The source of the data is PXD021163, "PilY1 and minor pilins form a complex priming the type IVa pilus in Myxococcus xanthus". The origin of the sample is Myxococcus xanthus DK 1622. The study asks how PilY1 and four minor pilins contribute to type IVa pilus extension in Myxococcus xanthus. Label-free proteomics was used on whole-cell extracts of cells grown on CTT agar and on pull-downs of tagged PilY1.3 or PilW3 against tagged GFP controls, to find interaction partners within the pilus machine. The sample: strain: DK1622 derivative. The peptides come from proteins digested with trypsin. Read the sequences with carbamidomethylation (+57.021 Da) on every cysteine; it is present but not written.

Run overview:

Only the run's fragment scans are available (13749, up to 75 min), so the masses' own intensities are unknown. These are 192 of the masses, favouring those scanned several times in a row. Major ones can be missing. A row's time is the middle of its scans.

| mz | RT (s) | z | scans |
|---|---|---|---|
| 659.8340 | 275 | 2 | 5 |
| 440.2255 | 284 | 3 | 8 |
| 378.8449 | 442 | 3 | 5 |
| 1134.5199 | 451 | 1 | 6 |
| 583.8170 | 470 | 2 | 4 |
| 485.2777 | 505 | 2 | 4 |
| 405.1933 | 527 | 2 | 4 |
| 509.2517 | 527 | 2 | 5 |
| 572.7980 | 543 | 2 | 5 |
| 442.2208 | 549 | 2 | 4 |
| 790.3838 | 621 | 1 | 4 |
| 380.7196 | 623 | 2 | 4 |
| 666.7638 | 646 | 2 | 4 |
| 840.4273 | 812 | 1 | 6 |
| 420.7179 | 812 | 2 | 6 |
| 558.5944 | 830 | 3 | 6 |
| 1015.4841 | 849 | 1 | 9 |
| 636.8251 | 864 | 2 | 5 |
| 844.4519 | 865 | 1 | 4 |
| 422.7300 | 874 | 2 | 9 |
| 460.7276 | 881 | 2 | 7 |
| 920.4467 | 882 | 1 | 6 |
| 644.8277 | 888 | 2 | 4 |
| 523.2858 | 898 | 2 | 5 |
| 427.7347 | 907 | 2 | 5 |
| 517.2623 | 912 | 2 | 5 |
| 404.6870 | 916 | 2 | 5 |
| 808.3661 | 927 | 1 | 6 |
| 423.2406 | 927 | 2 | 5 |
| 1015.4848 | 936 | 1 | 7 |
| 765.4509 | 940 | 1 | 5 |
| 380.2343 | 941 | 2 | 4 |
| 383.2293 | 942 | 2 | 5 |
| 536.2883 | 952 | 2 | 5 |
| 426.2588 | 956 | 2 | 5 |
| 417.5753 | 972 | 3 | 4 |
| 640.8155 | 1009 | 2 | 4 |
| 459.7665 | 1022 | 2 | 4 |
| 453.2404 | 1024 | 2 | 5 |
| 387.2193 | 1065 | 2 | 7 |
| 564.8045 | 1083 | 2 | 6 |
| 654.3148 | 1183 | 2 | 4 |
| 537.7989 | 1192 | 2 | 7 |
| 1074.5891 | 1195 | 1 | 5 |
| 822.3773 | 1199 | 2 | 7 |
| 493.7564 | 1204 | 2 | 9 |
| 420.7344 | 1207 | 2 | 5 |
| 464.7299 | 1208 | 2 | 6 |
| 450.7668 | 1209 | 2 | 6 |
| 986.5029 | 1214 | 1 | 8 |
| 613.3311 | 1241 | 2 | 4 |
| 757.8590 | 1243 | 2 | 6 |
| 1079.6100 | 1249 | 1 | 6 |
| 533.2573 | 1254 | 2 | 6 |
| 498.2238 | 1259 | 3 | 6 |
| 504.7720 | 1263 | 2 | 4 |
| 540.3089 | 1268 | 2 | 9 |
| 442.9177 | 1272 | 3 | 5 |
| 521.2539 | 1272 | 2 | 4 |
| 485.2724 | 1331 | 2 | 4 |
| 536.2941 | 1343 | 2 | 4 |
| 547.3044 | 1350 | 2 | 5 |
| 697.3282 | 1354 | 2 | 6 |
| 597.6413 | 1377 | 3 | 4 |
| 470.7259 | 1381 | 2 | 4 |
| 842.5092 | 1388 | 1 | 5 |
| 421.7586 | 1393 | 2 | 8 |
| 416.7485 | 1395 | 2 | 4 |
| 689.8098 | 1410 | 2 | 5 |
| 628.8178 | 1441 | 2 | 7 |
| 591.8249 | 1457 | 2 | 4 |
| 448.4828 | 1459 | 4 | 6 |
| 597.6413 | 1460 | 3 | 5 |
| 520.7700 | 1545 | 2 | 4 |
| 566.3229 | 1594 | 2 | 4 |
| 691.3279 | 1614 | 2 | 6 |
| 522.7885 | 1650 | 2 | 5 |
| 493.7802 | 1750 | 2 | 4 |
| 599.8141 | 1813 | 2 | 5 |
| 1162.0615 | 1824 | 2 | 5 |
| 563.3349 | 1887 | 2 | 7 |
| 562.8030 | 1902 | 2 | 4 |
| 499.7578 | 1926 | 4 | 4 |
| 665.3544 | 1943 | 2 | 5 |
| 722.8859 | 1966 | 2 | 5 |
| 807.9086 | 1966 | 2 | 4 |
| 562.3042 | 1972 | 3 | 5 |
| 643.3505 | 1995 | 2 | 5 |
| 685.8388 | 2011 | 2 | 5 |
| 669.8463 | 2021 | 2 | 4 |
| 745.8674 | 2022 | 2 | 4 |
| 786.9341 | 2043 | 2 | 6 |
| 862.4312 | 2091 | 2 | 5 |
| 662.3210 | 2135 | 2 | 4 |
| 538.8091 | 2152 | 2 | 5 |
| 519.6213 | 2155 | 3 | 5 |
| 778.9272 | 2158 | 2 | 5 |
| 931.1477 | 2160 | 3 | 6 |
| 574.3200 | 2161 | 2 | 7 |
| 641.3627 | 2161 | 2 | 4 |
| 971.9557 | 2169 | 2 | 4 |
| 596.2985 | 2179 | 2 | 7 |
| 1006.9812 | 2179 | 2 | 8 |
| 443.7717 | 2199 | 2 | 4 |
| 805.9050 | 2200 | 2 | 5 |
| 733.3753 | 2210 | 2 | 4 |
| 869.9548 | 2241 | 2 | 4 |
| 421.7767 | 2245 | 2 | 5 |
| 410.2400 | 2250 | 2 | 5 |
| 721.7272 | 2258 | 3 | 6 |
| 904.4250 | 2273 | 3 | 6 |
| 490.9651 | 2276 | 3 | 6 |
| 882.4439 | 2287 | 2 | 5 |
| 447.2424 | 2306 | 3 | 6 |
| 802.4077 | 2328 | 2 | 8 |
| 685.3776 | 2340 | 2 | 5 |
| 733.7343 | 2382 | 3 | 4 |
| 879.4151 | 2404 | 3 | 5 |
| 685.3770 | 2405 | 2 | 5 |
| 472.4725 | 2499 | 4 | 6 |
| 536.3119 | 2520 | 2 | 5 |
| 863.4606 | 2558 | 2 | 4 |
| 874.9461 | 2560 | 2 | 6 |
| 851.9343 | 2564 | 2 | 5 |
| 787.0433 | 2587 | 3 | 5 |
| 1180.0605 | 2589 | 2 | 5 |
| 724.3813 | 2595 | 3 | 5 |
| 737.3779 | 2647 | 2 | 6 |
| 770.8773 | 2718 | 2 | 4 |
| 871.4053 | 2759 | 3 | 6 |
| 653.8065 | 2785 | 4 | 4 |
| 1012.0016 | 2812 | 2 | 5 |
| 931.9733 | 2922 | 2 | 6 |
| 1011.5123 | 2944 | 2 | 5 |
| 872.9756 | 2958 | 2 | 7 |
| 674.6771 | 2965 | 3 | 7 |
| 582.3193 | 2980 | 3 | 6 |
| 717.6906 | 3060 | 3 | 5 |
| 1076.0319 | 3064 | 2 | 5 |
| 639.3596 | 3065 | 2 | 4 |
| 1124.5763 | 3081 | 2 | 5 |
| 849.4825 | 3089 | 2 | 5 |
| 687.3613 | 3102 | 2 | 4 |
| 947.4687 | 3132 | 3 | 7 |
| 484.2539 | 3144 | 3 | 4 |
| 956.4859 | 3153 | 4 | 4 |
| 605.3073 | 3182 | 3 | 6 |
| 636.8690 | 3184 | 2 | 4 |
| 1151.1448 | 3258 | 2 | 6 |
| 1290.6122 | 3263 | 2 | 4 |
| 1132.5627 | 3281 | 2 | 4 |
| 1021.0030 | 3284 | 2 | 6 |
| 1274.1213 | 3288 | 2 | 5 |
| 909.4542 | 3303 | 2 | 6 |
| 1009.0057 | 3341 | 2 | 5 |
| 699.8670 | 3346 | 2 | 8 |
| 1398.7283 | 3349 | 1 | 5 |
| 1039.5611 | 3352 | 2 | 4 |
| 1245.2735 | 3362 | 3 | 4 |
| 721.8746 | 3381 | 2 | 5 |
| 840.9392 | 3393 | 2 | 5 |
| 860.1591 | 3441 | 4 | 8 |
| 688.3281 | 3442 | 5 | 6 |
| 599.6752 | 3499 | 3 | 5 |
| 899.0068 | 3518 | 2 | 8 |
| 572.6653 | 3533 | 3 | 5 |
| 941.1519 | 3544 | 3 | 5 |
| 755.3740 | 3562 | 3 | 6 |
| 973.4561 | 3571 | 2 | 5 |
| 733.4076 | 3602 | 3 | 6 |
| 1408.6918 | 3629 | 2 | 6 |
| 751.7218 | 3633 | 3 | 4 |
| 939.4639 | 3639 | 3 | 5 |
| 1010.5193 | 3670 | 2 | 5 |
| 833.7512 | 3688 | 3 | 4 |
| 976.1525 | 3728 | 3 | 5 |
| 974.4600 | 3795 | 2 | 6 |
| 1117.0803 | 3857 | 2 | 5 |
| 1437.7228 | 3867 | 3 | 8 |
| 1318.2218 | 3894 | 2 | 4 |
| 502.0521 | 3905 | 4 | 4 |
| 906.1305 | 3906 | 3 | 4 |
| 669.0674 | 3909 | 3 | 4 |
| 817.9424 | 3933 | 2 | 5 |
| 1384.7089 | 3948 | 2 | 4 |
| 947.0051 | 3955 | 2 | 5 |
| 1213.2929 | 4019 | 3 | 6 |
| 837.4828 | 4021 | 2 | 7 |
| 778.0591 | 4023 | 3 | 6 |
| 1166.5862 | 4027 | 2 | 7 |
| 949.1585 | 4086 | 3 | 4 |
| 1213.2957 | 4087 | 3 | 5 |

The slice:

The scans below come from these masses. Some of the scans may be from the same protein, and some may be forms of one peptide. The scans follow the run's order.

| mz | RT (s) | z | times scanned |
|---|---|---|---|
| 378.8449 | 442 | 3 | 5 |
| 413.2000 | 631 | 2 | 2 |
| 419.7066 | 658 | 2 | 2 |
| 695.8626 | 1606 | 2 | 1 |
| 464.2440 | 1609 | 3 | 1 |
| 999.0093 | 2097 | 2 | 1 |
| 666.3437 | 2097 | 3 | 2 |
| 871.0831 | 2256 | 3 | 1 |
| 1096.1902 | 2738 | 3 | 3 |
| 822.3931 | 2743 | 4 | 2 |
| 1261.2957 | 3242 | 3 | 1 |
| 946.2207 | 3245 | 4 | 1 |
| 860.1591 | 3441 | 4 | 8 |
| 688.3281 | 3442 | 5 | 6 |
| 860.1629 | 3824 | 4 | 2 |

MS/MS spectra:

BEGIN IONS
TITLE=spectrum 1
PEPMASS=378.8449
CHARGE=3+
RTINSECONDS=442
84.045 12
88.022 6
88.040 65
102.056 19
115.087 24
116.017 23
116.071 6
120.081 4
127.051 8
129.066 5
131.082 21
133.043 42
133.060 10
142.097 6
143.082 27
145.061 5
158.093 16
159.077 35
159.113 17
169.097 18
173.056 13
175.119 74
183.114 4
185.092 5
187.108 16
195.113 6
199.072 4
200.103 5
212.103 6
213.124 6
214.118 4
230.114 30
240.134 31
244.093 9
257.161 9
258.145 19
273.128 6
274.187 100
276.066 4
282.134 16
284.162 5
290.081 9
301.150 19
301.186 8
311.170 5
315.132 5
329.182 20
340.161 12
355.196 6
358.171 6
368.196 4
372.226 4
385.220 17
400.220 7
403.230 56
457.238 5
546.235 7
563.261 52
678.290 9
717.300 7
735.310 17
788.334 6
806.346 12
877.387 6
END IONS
Labelled peaks:
y1 +R 175.119
y2 +V 274.187
y3 +E 403.230
y4 +C 563.261
y4^2+ 282.134
y5 +D 678.290
y6 +G 735.310
y7 +A 806.346
y8 +A 877.387
b2 +VS 187.108
b3 +A 258.145
b4 +A 329.182
b5 +A 400.220
b6 +G 457.238
y1-17 158.093
y2-17 257.161
y3-18 385.220
y4-17 546.235
y4-18^2+ 273.128
y6-18 717.300
y7-18 788.334
b2-18 169.097
b3-18 240.134
b4-18 311.170
a2 159.113
a4 301.186
a5 372.226
int. AA-28 115.087
int. AG 129.066
int. SA-28 131.082
int. AA 143.082
int. GD-28 145.061
int. SA 159.077
int. GD 173.056
int. AAG 200.103
int. SAA-18 212.103
int. AAA 214.118
int. SAA 230.114
int. AGD 244.093
int. DC 276.066
int. CE 290.081
int. SAAA 301.150
int. AAGD 315.132
imm E-18 84.045
imm D 88.040
imm E 102.056
imm C(cam) 133.043
Peptide call: VSAAAGDCEVR
Posterior probability: 99%
Other candidates: -
From: Type IV major pilin protein PilA (pilA, Q59589)

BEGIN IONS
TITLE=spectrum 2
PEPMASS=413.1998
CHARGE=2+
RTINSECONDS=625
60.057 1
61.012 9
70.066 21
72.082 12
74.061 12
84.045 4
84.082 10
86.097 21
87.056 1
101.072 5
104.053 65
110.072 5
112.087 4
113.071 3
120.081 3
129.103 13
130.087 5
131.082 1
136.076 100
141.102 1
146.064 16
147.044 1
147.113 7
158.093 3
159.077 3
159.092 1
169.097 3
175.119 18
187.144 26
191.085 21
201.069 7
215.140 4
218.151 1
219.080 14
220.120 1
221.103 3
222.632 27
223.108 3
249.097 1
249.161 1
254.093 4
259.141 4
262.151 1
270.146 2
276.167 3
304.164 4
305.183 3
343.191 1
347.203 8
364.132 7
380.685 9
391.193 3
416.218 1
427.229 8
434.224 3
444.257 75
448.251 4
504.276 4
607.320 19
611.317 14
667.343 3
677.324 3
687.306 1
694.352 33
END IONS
Labelled peaks:
y1 +R 175.119
y2 +T 276.167
y3 +A 347.203
y4 +P 444.257
y4^2+ 222.632
y5 +Y 607.320
y5^2+ 304.164
y6 +S 694.352
b2 +MS 219.080
y1-17 158.093
y2-17 259.141
y4-17 427.229
y6-17 677.324
b2-18 201.069
b3-18 364.132
a2 191.085
int. PA-28 141.102
int. PA 169.097
int. PAT 270.146
imm P 70.066
imm T 74.061
imm M 104.053
imm R-17 112.087
imm Y 136.076
Peptide call: MSYPATR
Posterior probability: 99%
Other candidates: -
From: prolyl oligopeptidase (pep, Q1DAS8)

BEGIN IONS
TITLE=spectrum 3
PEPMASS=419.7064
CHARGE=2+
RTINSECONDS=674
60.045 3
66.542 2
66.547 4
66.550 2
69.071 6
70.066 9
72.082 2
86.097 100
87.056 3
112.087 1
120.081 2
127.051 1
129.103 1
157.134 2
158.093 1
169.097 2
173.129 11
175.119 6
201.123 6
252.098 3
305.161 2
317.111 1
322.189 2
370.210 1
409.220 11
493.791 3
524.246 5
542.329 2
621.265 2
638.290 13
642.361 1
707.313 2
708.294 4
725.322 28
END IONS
Labelled peaks:
y1 +R 175.119
y2 +F 322.189
y3 +S 409.220
y4 +D 524.246
y5 +N 638.290
y6 +S 725.322
b2 +IS 201.123
y1-17 158.093
y2-17 305.161
y5-17 621.265
y6-18 707.313
y6-17 708.294
a2 173.129
int. SND 317.111
imm S 60.045
imm L/I 86.097
imm N 87.056
imm R-17 112.087
imm F 120.081
Peptide call: ISNDSFR
Posterior probability: 99%
Other candidates: -
From: Type IV major pilin protein PilA (pilA, Q59589)

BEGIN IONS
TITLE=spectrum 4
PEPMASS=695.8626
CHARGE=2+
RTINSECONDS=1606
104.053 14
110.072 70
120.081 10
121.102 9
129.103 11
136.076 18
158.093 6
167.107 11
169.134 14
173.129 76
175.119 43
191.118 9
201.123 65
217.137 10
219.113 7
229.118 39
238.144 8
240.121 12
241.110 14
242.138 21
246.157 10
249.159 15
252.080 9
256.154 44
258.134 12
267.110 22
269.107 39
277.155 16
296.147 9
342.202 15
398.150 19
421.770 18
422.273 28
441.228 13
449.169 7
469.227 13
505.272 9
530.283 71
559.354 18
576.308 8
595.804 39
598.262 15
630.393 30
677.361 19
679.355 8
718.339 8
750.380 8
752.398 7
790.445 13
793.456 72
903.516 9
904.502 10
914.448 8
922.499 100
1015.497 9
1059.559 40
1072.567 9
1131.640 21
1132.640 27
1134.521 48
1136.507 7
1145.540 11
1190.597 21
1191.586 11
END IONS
Labelled peaks:
y1 +R 175.119
y5 559.354
y6 +A 630.393
y7 +Y 793.456
y8 +E 922.499
y9 +H 1059.559
y9^2+ 530.283
y10 +M 1190.597
y10^2+ 595.804
b2 +TV 201.123
b4 +MH 469.227
b5 +E 598.262
y1-17 158.093
a2 173.129
a4 441.228
int. MH-28 241.110
int. HE 267.110
int. MH 269.107
int. MHE 398.150
imm M 104.053
imm H 110.072
imm Y 136.076
Peptide call: TVMHEYAGTLIR
Posterior probability: 99%
Other candidates: -
From: Peptidase, M50 family (MXAN_6305, Q1CYU3)

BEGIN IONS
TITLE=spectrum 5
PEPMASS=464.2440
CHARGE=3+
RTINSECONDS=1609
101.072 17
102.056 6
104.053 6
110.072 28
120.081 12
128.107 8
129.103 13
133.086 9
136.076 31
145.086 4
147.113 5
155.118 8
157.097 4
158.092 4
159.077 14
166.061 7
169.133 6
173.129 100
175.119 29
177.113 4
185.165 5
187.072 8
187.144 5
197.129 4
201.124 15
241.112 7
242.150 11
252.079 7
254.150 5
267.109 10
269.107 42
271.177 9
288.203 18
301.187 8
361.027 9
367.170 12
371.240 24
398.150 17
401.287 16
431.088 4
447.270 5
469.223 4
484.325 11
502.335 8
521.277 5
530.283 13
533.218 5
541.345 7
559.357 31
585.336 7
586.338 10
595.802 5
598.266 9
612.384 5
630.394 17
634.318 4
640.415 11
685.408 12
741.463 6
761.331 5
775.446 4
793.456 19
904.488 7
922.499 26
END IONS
The same neutral mass as scan 4, in a different charge state and at about the same time. Recurring here: scan 4's b5, y1, y5, y6, y7, y8, y9^2+ and y10^2+.
Labelled peaks:
y1 +R 175.119
y2 +I 288.203
y3 +L 401.287
y4 +T 502.335
y5 +G 559.357
y6 +A 630.394
y7 +Y 793.456
y8 +E 922.499
y9^2+ +H 530.283
y10^2+ +M 595.802
b2 +TV 201.124
b4 +MH 469.223
b5 +E 598.266
b6 +Y 761.331
y1-17 158.092
y2-17 271.177
y4-18 484.325
y5-18 541.345
y6-18 612.384
y7-18 775.446
y8-18 904.488
y9-18^2+ 521.277
a2 173.129
int. GT 159.077
int. MH-28 241.112
int. HE 267.109
int. MH 269.107
int. MHE 398.150
imm E 102.056
imm M 104.053
imm H 110.072
imm Y 136.076
Peptide call: TVMHEYAGTLIR
Posterior probability: 99%
Other candidates: -
From: Peptidase, M50 family (MXAN_6305, Q1CYU3)

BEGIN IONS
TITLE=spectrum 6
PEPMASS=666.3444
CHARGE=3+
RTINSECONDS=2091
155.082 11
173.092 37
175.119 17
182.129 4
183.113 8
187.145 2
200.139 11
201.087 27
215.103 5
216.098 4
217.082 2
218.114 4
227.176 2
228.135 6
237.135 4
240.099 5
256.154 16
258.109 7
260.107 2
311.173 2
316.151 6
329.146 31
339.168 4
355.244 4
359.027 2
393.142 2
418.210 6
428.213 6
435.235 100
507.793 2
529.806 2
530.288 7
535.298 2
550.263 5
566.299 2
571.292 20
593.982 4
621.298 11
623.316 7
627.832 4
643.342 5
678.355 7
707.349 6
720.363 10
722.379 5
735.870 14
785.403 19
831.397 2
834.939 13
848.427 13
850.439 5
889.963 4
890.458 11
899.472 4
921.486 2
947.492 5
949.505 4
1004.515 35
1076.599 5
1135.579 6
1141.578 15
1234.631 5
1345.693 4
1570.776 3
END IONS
Labelled peaks:
y1 +R 175.119
y3 +PY 435.235
y4 +D 550.263
y5 +A 621.298
y6 +V 720.363
y7 +Q 848.427
y8 +V 947.492
y9 +G 1004.515
y10 +H 1141.578
y10^2+ 571.292
y11^2+ +L 627.832
y12^2+ +T 678.355
y13^2+ +D 735.870
y14^2+ +V 785.403
y15^2+ +V 834.939
b2 +AE 201.087
b3 +Q 329.146
b4 +V 428.213
y3-17 418.210
y7-17 831.397
y16-18^2+ 889.963
y16-17^2+ 890.458
b11-18^2+ 566.299
a2 173.092
int. QV-28 200.139
int. VD 215.103
int. DT 217.082
int. QV 228.135
int. EQ-18 240.099
int. EQ 258.109
int. VDT 316.151
Peptide call: AEQVVDTLHGVQVADPYR
Posterior probability: 99%
Other candidates: -
From: prolyl oligopeptidase (pep, Q1DAS8)

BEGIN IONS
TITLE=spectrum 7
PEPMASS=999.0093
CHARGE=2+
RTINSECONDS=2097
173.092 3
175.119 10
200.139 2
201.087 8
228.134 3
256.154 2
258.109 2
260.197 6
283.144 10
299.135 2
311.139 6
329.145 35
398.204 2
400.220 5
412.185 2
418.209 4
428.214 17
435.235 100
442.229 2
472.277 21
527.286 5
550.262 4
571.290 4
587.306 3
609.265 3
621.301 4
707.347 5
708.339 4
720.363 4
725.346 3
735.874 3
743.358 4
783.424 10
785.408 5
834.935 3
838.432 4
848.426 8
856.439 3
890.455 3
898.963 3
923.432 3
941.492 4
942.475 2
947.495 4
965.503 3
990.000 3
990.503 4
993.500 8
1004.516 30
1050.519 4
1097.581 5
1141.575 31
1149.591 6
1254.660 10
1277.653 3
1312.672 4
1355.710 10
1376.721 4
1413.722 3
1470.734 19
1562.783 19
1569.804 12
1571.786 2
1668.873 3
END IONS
Same neutral mass as scan 6, at another charge and at about the same time. Shared peaks include scan 6's y7, y8, y9, y10, y10^2+, y13^2+, y14^2+ and y15^2+.
Labelled peaks:
y1 +R 175.119
y3 +PY 435.235
y4 +D 550.262
y5 +A 621.301
y6 +V 720.363
y7 +Q 848.426
y8 +V 947.495
y9 +G 1004.516
y10 +H 1141.575
y10^2+ 571.290
y11 +L 1254.660
y12 +T 1355.710
y13 +D 1470.734
y13^2+ 735.874
y14 +V 1569.804
y14^2+ 785.408
y15 +V 1668.873
y15^2+ 834.935
y16^2+ +Q 898.963
b2 +AE 201.087
b3 +Q 329.145
b4 +V 428.214
b5 +V 527.286
b7 +DT 743.358
b8 +L 856.439
b9 +H 993.500
b10 +G 1050.519
b11 +V 1149.591
b12 +Q 1277.653
b13 +V 1376.721
b15 +AD 1562.783
y3-17 418.209
y16-17^2+ 890.455
b3-18 311.139
b7-18 725.346
b8-18 838.432
a2 173.092
a4 400.220
a9 965.503
precursor-18^2+ 990.000
precursor-17^2+ 990.503
int. QV-28 200.139
int. QV 228.134
int. EQ 258.109
int. QVVD 442.229
Peptide call: AEQVVDTLHGVQVADPYR
Posterior probability: 99%
Other candidates: -
From: prolyl oligopeptidase (pep, Q1DAS8)

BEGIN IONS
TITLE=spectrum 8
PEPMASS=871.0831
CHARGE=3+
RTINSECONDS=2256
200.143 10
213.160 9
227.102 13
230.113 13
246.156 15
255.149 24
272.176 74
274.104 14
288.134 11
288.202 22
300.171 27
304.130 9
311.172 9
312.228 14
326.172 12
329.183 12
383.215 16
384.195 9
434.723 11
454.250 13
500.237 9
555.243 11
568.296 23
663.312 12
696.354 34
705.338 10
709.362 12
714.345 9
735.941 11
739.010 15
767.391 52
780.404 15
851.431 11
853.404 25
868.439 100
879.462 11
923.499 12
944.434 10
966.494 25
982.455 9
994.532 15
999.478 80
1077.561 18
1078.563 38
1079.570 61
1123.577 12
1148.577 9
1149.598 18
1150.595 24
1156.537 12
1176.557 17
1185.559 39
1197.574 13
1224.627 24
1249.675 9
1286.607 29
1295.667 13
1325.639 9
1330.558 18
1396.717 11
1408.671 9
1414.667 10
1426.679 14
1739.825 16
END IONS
Labelled peaks:
y2 +AR 246.156
y3 +H 383.215
y4 +A 454.250
y5 +N 568.296
y6 +Q 696.354
y7 +A 767.391
y7^2+ 384.195
y8 +T 868.439
y8^2+ 434.723
y9 +M 999.478
y9^2+ 500.237
y10 +W 1185.559
y11 +T 1286.607
y12 +Q 1414.667
y15 +PEV 1739.825
y20^2+ 1156.537
b2 +WL 300.171
b10 1197.574
b11 +Q 1325.639
b12 +T 1426.679
y9-17 982.455
b12-18 1408.671
b12-17^2+ 705.338
a2 272.176
int. PE 227.102
int. QT 230.113
int. TW 288.134
int. MTA 304.130
int. EKA-18 311.172
int. PEV 326.172
int. EKA 329.183
Peptide call: WLEDEKAPEVQTWMTAQNAHAR
Posterior probability: 99%
Other candidates: -
From: prolyl oligopeptidase (pep, Q1DAS8)

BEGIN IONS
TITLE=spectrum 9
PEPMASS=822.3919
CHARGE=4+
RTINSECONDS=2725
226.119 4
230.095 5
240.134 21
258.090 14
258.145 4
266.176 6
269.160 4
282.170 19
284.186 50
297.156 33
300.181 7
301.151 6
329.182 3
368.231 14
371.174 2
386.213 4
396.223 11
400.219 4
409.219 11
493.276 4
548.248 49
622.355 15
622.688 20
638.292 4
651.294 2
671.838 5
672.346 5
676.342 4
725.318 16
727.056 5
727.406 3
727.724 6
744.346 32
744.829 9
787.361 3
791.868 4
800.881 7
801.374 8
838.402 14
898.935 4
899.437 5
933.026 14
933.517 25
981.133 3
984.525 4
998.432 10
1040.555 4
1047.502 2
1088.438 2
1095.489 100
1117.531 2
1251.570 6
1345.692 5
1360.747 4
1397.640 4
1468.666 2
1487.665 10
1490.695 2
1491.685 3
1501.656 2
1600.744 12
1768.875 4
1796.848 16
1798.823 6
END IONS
Against scan 1, this peptide measures about 2152.03 Da heavier. Recurring here: scan 1's b3, b4 and b5.
Labelled peaks:
y3 +SFR 409.219
y5 +ND 638.292
y6 +S 725.318
y7 +I 838.402
y8 +C 998.432
y9 +P 1095.489
y9^2+ 548.248
y11 +GV 1251.570
y14 +PAA 1490.695
b3 +VSA 258.145
b4 +A 329.182
b5 +A 400.219
b13^2+ 651.294
b15 +AD 1487.665
b16 +L 1600.744
b16^2+ 800.881
b18 +PV 1796.848
b18^2+ 898.935
b3-18 240.134
b16-18^2+ 791.868
a18 1768.875
int. PC-28 230.095
int. PC 258.090
int. PAAG 297.156
int. SAAA 301.151
int. PCI 371.174
int. PAAGV 396.223
int. PVPAAG 493.276
b18^2+ isotope 899.437
Peptide call: VSAAAGDCEVRNAADLPVPAAGVPCISNDSFR
Posterior probability: 90%
Other candidates: -
From: Type IV major pilin protein PilA (pilA, Q59589)

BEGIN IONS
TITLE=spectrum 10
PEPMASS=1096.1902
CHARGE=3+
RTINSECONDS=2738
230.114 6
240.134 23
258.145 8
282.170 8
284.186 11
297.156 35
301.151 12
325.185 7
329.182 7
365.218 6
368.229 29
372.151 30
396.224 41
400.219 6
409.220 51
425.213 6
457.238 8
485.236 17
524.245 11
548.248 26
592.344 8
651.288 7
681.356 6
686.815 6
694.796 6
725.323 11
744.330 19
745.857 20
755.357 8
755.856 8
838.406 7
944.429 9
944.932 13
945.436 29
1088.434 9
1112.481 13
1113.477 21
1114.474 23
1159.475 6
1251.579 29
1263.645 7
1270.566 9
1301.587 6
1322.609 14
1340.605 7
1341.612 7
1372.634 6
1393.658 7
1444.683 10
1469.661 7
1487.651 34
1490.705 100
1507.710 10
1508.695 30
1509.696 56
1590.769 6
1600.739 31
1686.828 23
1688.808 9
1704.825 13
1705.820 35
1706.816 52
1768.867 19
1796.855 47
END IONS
Same neutral mass as scan 9, at another charge and at about the same time. The peaks in common include that scan's b16, b18, y3, y6, y7, y9^2+, y11 and y14.
Labelled peaks:
y3 +SFR 409.220
y4 +D 524.245
y6 +SN 725.323
y7 +I 838.406
y9^2+ +PC 548.248
y11 +GV 1251.579
y12 +A 1322.609
y13 +A 1393.658
y14 +P 1490.705
y14^2+ 745.857
y16 +PV 1686.828
b3 +VSA 258.145
b4 +A 329.182
b5 +A 400.219
b6 +G 457.238
b13 1301.587
b14 +A 1372.634
b14^2+ 686.815
b15 +D 1487.651
b15^2+ 744.330
b16 +L 1600.739
b18 +PV 1796.855
b3-18 240.134
a18 1768.867
int. SAA 230.114
int. PAAG 297.156
int. SAAA 301.151
int. AGVP 325.185
int. PVPA 365.218
int. NAAD 372.151
int. PAAGV 396.224
Peptide call: VSAAAGDCEVRNAADLPVPAAGVPCISNDSFR
Posterior probability: 99%
Other candidates: -
From: Type IV major pilin protein PilA (pilA, Q59589)

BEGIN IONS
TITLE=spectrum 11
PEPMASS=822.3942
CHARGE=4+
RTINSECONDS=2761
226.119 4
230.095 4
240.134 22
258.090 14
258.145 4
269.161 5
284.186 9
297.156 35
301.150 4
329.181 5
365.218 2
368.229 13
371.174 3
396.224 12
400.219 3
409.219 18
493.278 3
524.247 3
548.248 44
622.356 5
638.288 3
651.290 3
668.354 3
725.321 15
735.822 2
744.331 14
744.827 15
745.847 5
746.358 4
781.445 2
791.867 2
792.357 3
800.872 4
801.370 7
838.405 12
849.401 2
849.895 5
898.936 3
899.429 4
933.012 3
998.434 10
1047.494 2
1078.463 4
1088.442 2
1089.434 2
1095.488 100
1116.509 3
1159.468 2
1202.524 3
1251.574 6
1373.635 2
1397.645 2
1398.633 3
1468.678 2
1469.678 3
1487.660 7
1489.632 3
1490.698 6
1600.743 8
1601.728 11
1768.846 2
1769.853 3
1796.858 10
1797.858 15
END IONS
Same neutral mass as scan 10, at another charge and at about the same time. Recurring here: scan 10's b18, y3, y4, y6, y7, y9^2+, y11 and y14.
Labelled peaks:
y3 +SFR 409.219
y4 +D 524.247
y5 +N 638.288
y6 +S 725.321
y7 +I 838.405
y8 +C 998.434
y9 +P 1095.488
y9^2+ 548.248
y11 +GV 1251.574
y14 +PAA 1490.698
b3 +VSA 258.145
b4 +A 329.181
b5 +A 400.219
b11 1116.509
b15 1487.660
b15^2+ 744.331
b16 +L 1600.743
b16^2+ 800.872
b17^2+ +P 849.401
b18 +V 1796.858
b18^2+ 898.936
y9-17 1078.463
b3-18 240.134
b15-17^2+ 735.822
b16-18^2+ 791.867
b16-17^2+ 792.357
int. PC-28 230.095
int. PC 258.090
int. PAAG 297.156
int. SAAA 301.150
int. PVPA 365.218
int. PCI 371.174
int. PAAGV 396.224
int. PVPAAG 493.278
b15^2+ isotope 744.827
b16^2+ isotope 801.370
b18^2+ isotope 899.429
b18 isotope 1797.858
Peptide call: VSAAAGDCEVRNAADLPVPAAGVPCISNDSFR
Posterior probability: 99%
Other candidates: -
From: Type IV major pilin protein PilA (pilA, Q59589)

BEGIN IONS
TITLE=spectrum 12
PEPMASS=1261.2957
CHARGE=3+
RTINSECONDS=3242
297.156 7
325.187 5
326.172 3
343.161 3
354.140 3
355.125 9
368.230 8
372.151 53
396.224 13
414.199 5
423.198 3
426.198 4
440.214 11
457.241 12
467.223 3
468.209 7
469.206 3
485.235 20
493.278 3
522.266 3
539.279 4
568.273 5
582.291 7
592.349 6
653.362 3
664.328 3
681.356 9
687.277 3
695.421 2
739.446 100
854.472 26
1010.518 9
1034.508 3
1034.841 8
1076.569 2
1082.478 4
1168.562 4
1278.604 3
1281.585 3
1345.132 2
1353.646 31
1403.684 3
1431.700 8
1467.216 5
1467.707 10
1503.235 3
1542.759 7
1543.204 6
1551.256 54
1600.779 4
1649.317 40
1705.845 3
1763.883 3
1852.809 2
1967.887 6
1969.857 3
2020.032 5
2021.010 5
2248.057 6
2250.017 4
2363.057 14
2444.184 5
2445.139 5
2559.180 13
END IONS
Labelled peaks:
y7 739.446
y8 +D 854.472
y19 2020.032
y19^2+ 1010.518
y22^2+ +SND 1168.562
y25^2+ +PCI 1353.646
y27^2+ +GV 1431.700
y28^2+ +A 1467.216
y30^2+ +PA 1551.256
y31^2+ +V 1600.779
y32^2+ +P 1649.317
y33^2+ +L 1705.845
b4 372.151
b5 +L 485.235
b6 +P 582.291
b7 +V 681.356
b12 1076.569
y25-17^2+ 1345.132
y30-17^2+ 1542.759
b4-18 354.140
b4-17 355.125
b5-18 467.223
b5-17 468.209
b7-17 664.328
a5 457.241
a7 653.362
int. PAAG 297.156
int. AGVP 325.187
int. DLP 326.172
int. PAAGV 396.224
int. PVPAAG 493.278
int. PCISND 687.277
y28^2+ isotope 1467.707
Peptide call: NAADLPVPAAGVPCISNDSFRFGANSAIDDPTPVVAR
Posterior probability: 90%
Other candidates: -
From: Type IV major pilin protein PilA (pilA, Q59589)

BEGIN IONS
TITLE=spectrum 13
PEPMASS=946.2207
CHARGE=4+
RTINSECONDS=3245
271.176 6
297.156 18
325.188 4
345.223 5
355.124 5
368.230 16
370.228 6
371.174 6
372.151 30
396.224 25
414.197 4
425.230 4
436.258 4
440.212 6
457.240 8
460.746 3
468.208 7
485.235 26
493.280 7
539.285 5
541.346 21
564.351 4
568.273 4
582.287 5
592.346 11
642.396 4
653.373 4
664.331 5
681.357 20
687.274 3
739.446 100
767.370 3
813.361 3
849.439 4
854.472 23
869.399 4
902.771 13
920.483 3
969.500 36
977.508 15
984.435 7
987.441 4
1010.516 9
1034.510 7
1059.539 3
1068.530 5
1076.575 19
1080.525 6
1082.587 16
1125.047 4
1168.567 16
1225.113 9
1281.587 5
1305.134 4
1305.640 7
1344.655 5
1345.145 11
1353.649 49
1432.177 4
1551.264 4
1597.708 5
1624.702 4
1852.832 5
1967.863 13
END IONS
Same neutral mass as scan 12, at another charge and at about the same time. The peaks in common include that scan's b7, b12, y7, y8, y19^2+, y22^2+, y25^2+ and y30^2+.
Labelled peaks:
y3 +VAR 345.223
y5 +PV 541.346
y5^2+ 271.176
y6 +T 642.396
y7 +P 739.446
y7^2+ 370.228
y8 +D 854.472
y9 +D 969.500
y10 +I 1082.587
y19^2+ 1010.516
y21^2+ +ND 1125.047
y22^2+ +S 1168.567
y23^2+ +I 1225.113
y24^2+ +C 1305.134
y25^2+ +P 1353.649
y25^3+ 902.771
y30^2+ 1551.264
y30^3+ 1034.510
b4 372.151
b5 +L 485.235
b6 +P 582.287
b7 +V 681.357
b9 +PA 849.439
b10 +A 920.483
b11 +G 977.508
b12 +V 1076.575
y25-18^2+ 1344.655
y25-17^2+ 1345.145
b4-17 355.124
b5-17 468.208
b7-17 664.331
b12-17 1059.539
a5 457.240
int. PAAG 297.156
int. AGVP 325.188
int. PCI 371.174
int. PAAGV 396.224
int. PVPAA 436.258
int. PVPAAG 493.280
int. PCISND 687.274
y24^2+ isotope 1305.640
Peptide call: NAADLPVPAAGVPCISNDSFRFGANSAIDDPTPVVAR
Posterior probability: 99%
Other candidates: -
From: Type IV major pilin protein PilA (pilA, Q59589)

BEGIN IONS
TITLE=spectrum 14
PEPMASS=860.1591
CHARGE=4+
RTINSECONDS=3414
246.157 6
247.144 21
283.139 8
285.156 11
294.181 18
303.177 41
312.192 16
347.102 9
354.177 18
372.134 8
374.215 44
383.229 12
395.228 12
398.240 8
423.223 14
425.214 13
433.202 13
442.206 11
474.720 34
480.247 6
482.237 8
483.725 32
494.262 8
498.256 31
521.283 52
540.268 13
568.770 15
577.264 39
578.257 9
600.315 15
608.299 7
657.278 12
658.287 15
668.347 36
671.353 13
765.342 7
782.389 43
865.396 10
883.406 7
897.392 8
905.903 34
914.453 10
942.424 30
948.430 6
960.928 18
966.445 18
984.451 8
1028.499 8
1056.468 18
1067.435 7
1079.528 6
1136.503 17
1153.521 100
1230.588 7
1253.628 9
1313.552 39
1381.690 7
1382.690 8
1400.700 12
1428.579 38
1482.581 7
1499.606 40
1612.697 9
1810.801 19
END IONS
Labelled peaks:
y2 +AR 246.157
y3 +G 303.177
y4 +A 374.215
y5 +F 521.283
y6 +F 668.347
y7 +N 782.389
y8 +C 942.424
y9 +N 1056.468
y10 +P 1153.521
y10^2+ 577.264
y11 +C 1313.552
y11^2+ 657.278
y12 +D 1428.579
y13 +A 1499.606
y14 +I 1612.697
y16 +PT 1810.801
y16^2+ 905.903
b2 +FV 247.144
b6 600.315
b7 +A 671.353
b9 +GW 914.453
b10 +N 1028.499
b12 +TT 1230.588
b14 +LG 1400.700
y10-17 1136.503
y13-17 1482.581
y16-17^2+ 897.392
y17-18^2+ 960.928
b14-18 1382.690
int. PQG 283.139
int. GVQ 285.156
int. PTI-18 294.181
int. PTI 312.192
int. ADC 347.102
int. PQGA 354.177
int. CPN 372.134
int. PTIA 383.229
int. LGVQ 398.240
int. PQGAA 425.214
int. PQGAAG 482.237
int. PTIAD 498.256
int. PTIADC 658.287
Peptide call: FVPQGAAGWNTTLGVQPTIADCPNCNFFAGAR
Posterior probability: 99%
Other candidates: -
From: Type IV major pilin protein PilA (pilA, Q59589)

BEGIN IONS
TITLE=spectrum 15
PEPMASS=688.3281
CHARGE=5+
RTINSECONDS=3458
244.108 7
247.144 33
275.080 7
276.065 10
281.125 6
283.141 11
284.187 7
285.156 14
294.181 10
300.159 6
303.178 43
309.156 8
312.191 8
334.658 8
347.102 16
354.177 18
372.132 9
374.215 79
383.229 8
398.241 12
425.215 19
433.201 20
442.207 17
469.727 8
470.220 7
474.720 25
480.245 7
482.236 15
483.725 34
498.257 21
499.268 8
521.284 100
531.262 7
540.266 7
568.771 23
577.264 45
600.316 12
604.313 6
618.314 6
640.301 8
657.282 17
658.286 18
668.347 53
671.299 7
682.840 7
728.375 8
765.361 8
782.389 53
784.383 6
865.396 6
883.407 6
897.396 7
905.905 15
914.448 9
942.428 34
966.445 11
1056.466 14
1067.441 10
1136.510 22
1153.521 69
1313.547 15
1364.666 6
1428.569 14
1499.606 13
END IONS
The same neutral mass as scan 14, in a different charge state. Recurring here: scan 14's y9, y10, y10^2+, y11, y11^2+, y12, y13 and y16^2+.
Labelled peaks:
y3 +GAR 303.178
y4 +A 374.215
y5 +F 521.284
y6 +F 668.347
y7 +N 782.389
y8 +C 942.428
y9 +N 1056.466
y10 +P 1153.521
y10^2+ 577.264
y11 +C 1313.547
y11^2+ 657.282
y12 +D 1428.569
y13 +A 1499.606
y16^2+ +PTI 905.905
b2 +FV 247.144
b6 600.316
b8 +AG 728.375
b9 +W 914.448
y7-17 765.361
y10-17 1136.510
y16-17^2+ 897.396
int. GW 244.108
int. NC 275.080
int. DC 276.065
int. PQG 283.141
int. GVQ 285.156
int. PTI-18 294.181
int. PTI 312.191
int. ADC 347.102
int. PQGA 354.177
int. CPN 372.132
int. PTIA 383.229
int. LGVQ 398.241
int. PQGAA 425.215
int. PQGAAG 482.236
int. PTIAD 498.257
int. PTIADC 658.286
Peptide call: FVPQGAAGWNTTLGVQPTIADCPNCNFFAGAR
Posterior probability: 99%
Other candidates: -
From: Type IV major pilin protein PilA (pilA, Q59589)

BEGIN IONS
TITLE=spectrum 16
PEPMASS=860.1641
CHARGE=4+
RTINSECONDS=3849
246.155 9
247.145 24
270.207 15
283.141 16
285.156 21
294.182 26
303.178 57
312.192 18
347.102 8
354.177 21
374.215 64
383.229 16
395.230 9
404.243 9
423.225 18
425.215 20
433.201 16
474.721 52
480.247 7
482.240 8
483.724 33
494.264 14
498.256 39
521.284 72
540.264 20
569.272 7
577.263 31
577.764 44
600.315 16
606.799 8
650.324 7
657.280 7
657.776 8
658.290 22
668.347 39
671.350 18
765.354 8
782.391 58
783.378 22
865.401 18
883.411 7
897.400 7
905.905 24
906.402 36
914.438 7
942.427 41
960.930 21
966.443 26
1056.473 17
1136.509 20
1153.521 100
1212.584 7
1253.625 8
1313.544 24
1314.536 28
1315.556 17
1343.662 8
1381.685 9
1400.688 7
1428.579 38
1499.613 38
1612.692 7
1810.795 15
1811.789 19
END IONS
The same precursor as scan 14, but 7 min later. The peaks in common include that scan's y10^2+, y11, y11^2+, y12, y13, y14, y16 and y16^2+.
Labelled peaks:
y2 +AR 246.155
y3 +G 303.178
y4 +A 374.215
y5 +F 521.284
y6 +F 668.347
y7 +N 782.391
y8 +C 942.427
y9 +N 1056.473
y10 +P 1153.521
y10^2+ 577.263
y11 +C 1313.544
y11^2+ 657.280
y12 +D 1428.579
y13 +A 1499.613
y14 +I 1612.692
y16 +PT 1810.795
y16^2+ 905.905
b2 +FV 247.145
b6 600.315
b7 +A 671.350
b9 +GW 914.438
b13 1343.662
b14 +G 1400.688
y7-17 765.354
y10-17 1136.509
y16-17^2+ 897.400
y17-18^2+ 960.930
b12-18 1212.584
int. PQG 283.141
int. GVQ 285.156
int. PTI-18 294.182
int. PTI 312.192
int. ADC 347.102
int. PQGA 354.177
int. PTIA 383.229
int. PQGAA 425.215
int. PTIAD 498.256
int. PTIADC 658.290
y11^2+ isotope 657.776
y16^2+ isotope 906.402
y11 isotope 1314.536
y16 isotope 1811.789
Peptide call: FVPQGAAGWNTTLGVQPTIADCPNCNFFAGAR
Posterior probability: 90%
Other candidates: -
From: Type IV major pilin protein PilA (pilA, Q59589)

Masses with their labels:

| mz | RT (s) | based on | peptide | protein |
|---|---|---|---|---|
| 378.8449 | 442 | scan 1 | VSAAAGDCEVR | pilA |
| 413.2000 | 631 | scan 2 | MSYPATR | pep |
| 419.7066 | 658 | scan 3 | ISNDSFR | pilA |
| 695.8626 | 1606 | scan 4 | TVMHEYAGTLIR | Peptidase, M50 family (Q1CYU3) |
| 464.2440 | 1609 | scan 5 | TVMHEYAGTLIR | Peptidase, M50 family (Q1CYU3) |
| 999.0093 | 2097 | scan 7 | AEQVVDTLHGVQVADPYR | pep |
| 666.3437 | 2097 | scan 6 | AEQVVDTLHGVQVADPYR | pep |
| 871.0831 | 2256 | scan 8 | WLEDEKAPEVQTWMTAQNAHAR | pep |
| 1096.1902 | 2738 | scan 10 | VSAAAGDCEVRNAADLPVPAAGVPCISNDSFR | pilA |
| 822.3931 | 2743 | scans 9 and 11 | VSAAAGDCEVRNAADLPVPAAGVPCISNDSFR | pilA |
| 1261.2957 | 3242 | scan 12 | NAADLPVPAAGVPCISNDSFRFGANSAIDDPTPVVAR | pilA |
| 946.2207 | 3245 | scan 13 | NAADLPVPAAGVPCISNDSFRFGANSAIDDPTPVVAR | pilA |
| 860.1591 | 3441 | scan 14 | FVPQGAAGWNTTLGVQPTIADCPNCNFFAGAR | pilA |
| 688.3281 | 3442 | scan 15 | FVPQGAAGWNTTLGVQPTIADCPNCNFFAGAR | pilA |
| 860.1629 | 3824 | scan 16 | FVPQGAAGWNTTLGVQPTIADCPNCNFFAGAR | pilA |

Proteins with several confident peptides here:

- Scans 1, 3, 9, 10, 11, 12, 13, 14, 15 and 16: 5 peptides of Type IV major pilin protein PilA (pilA, Q59589). These scans cover residues 90-169 of its 220 residues.
- Scans 2, 6, 7 and 8: 3 peptides of prolyl oligopeptidase (pep, Q1DAS8). These scans cover residues 1-47 of its 689 residues.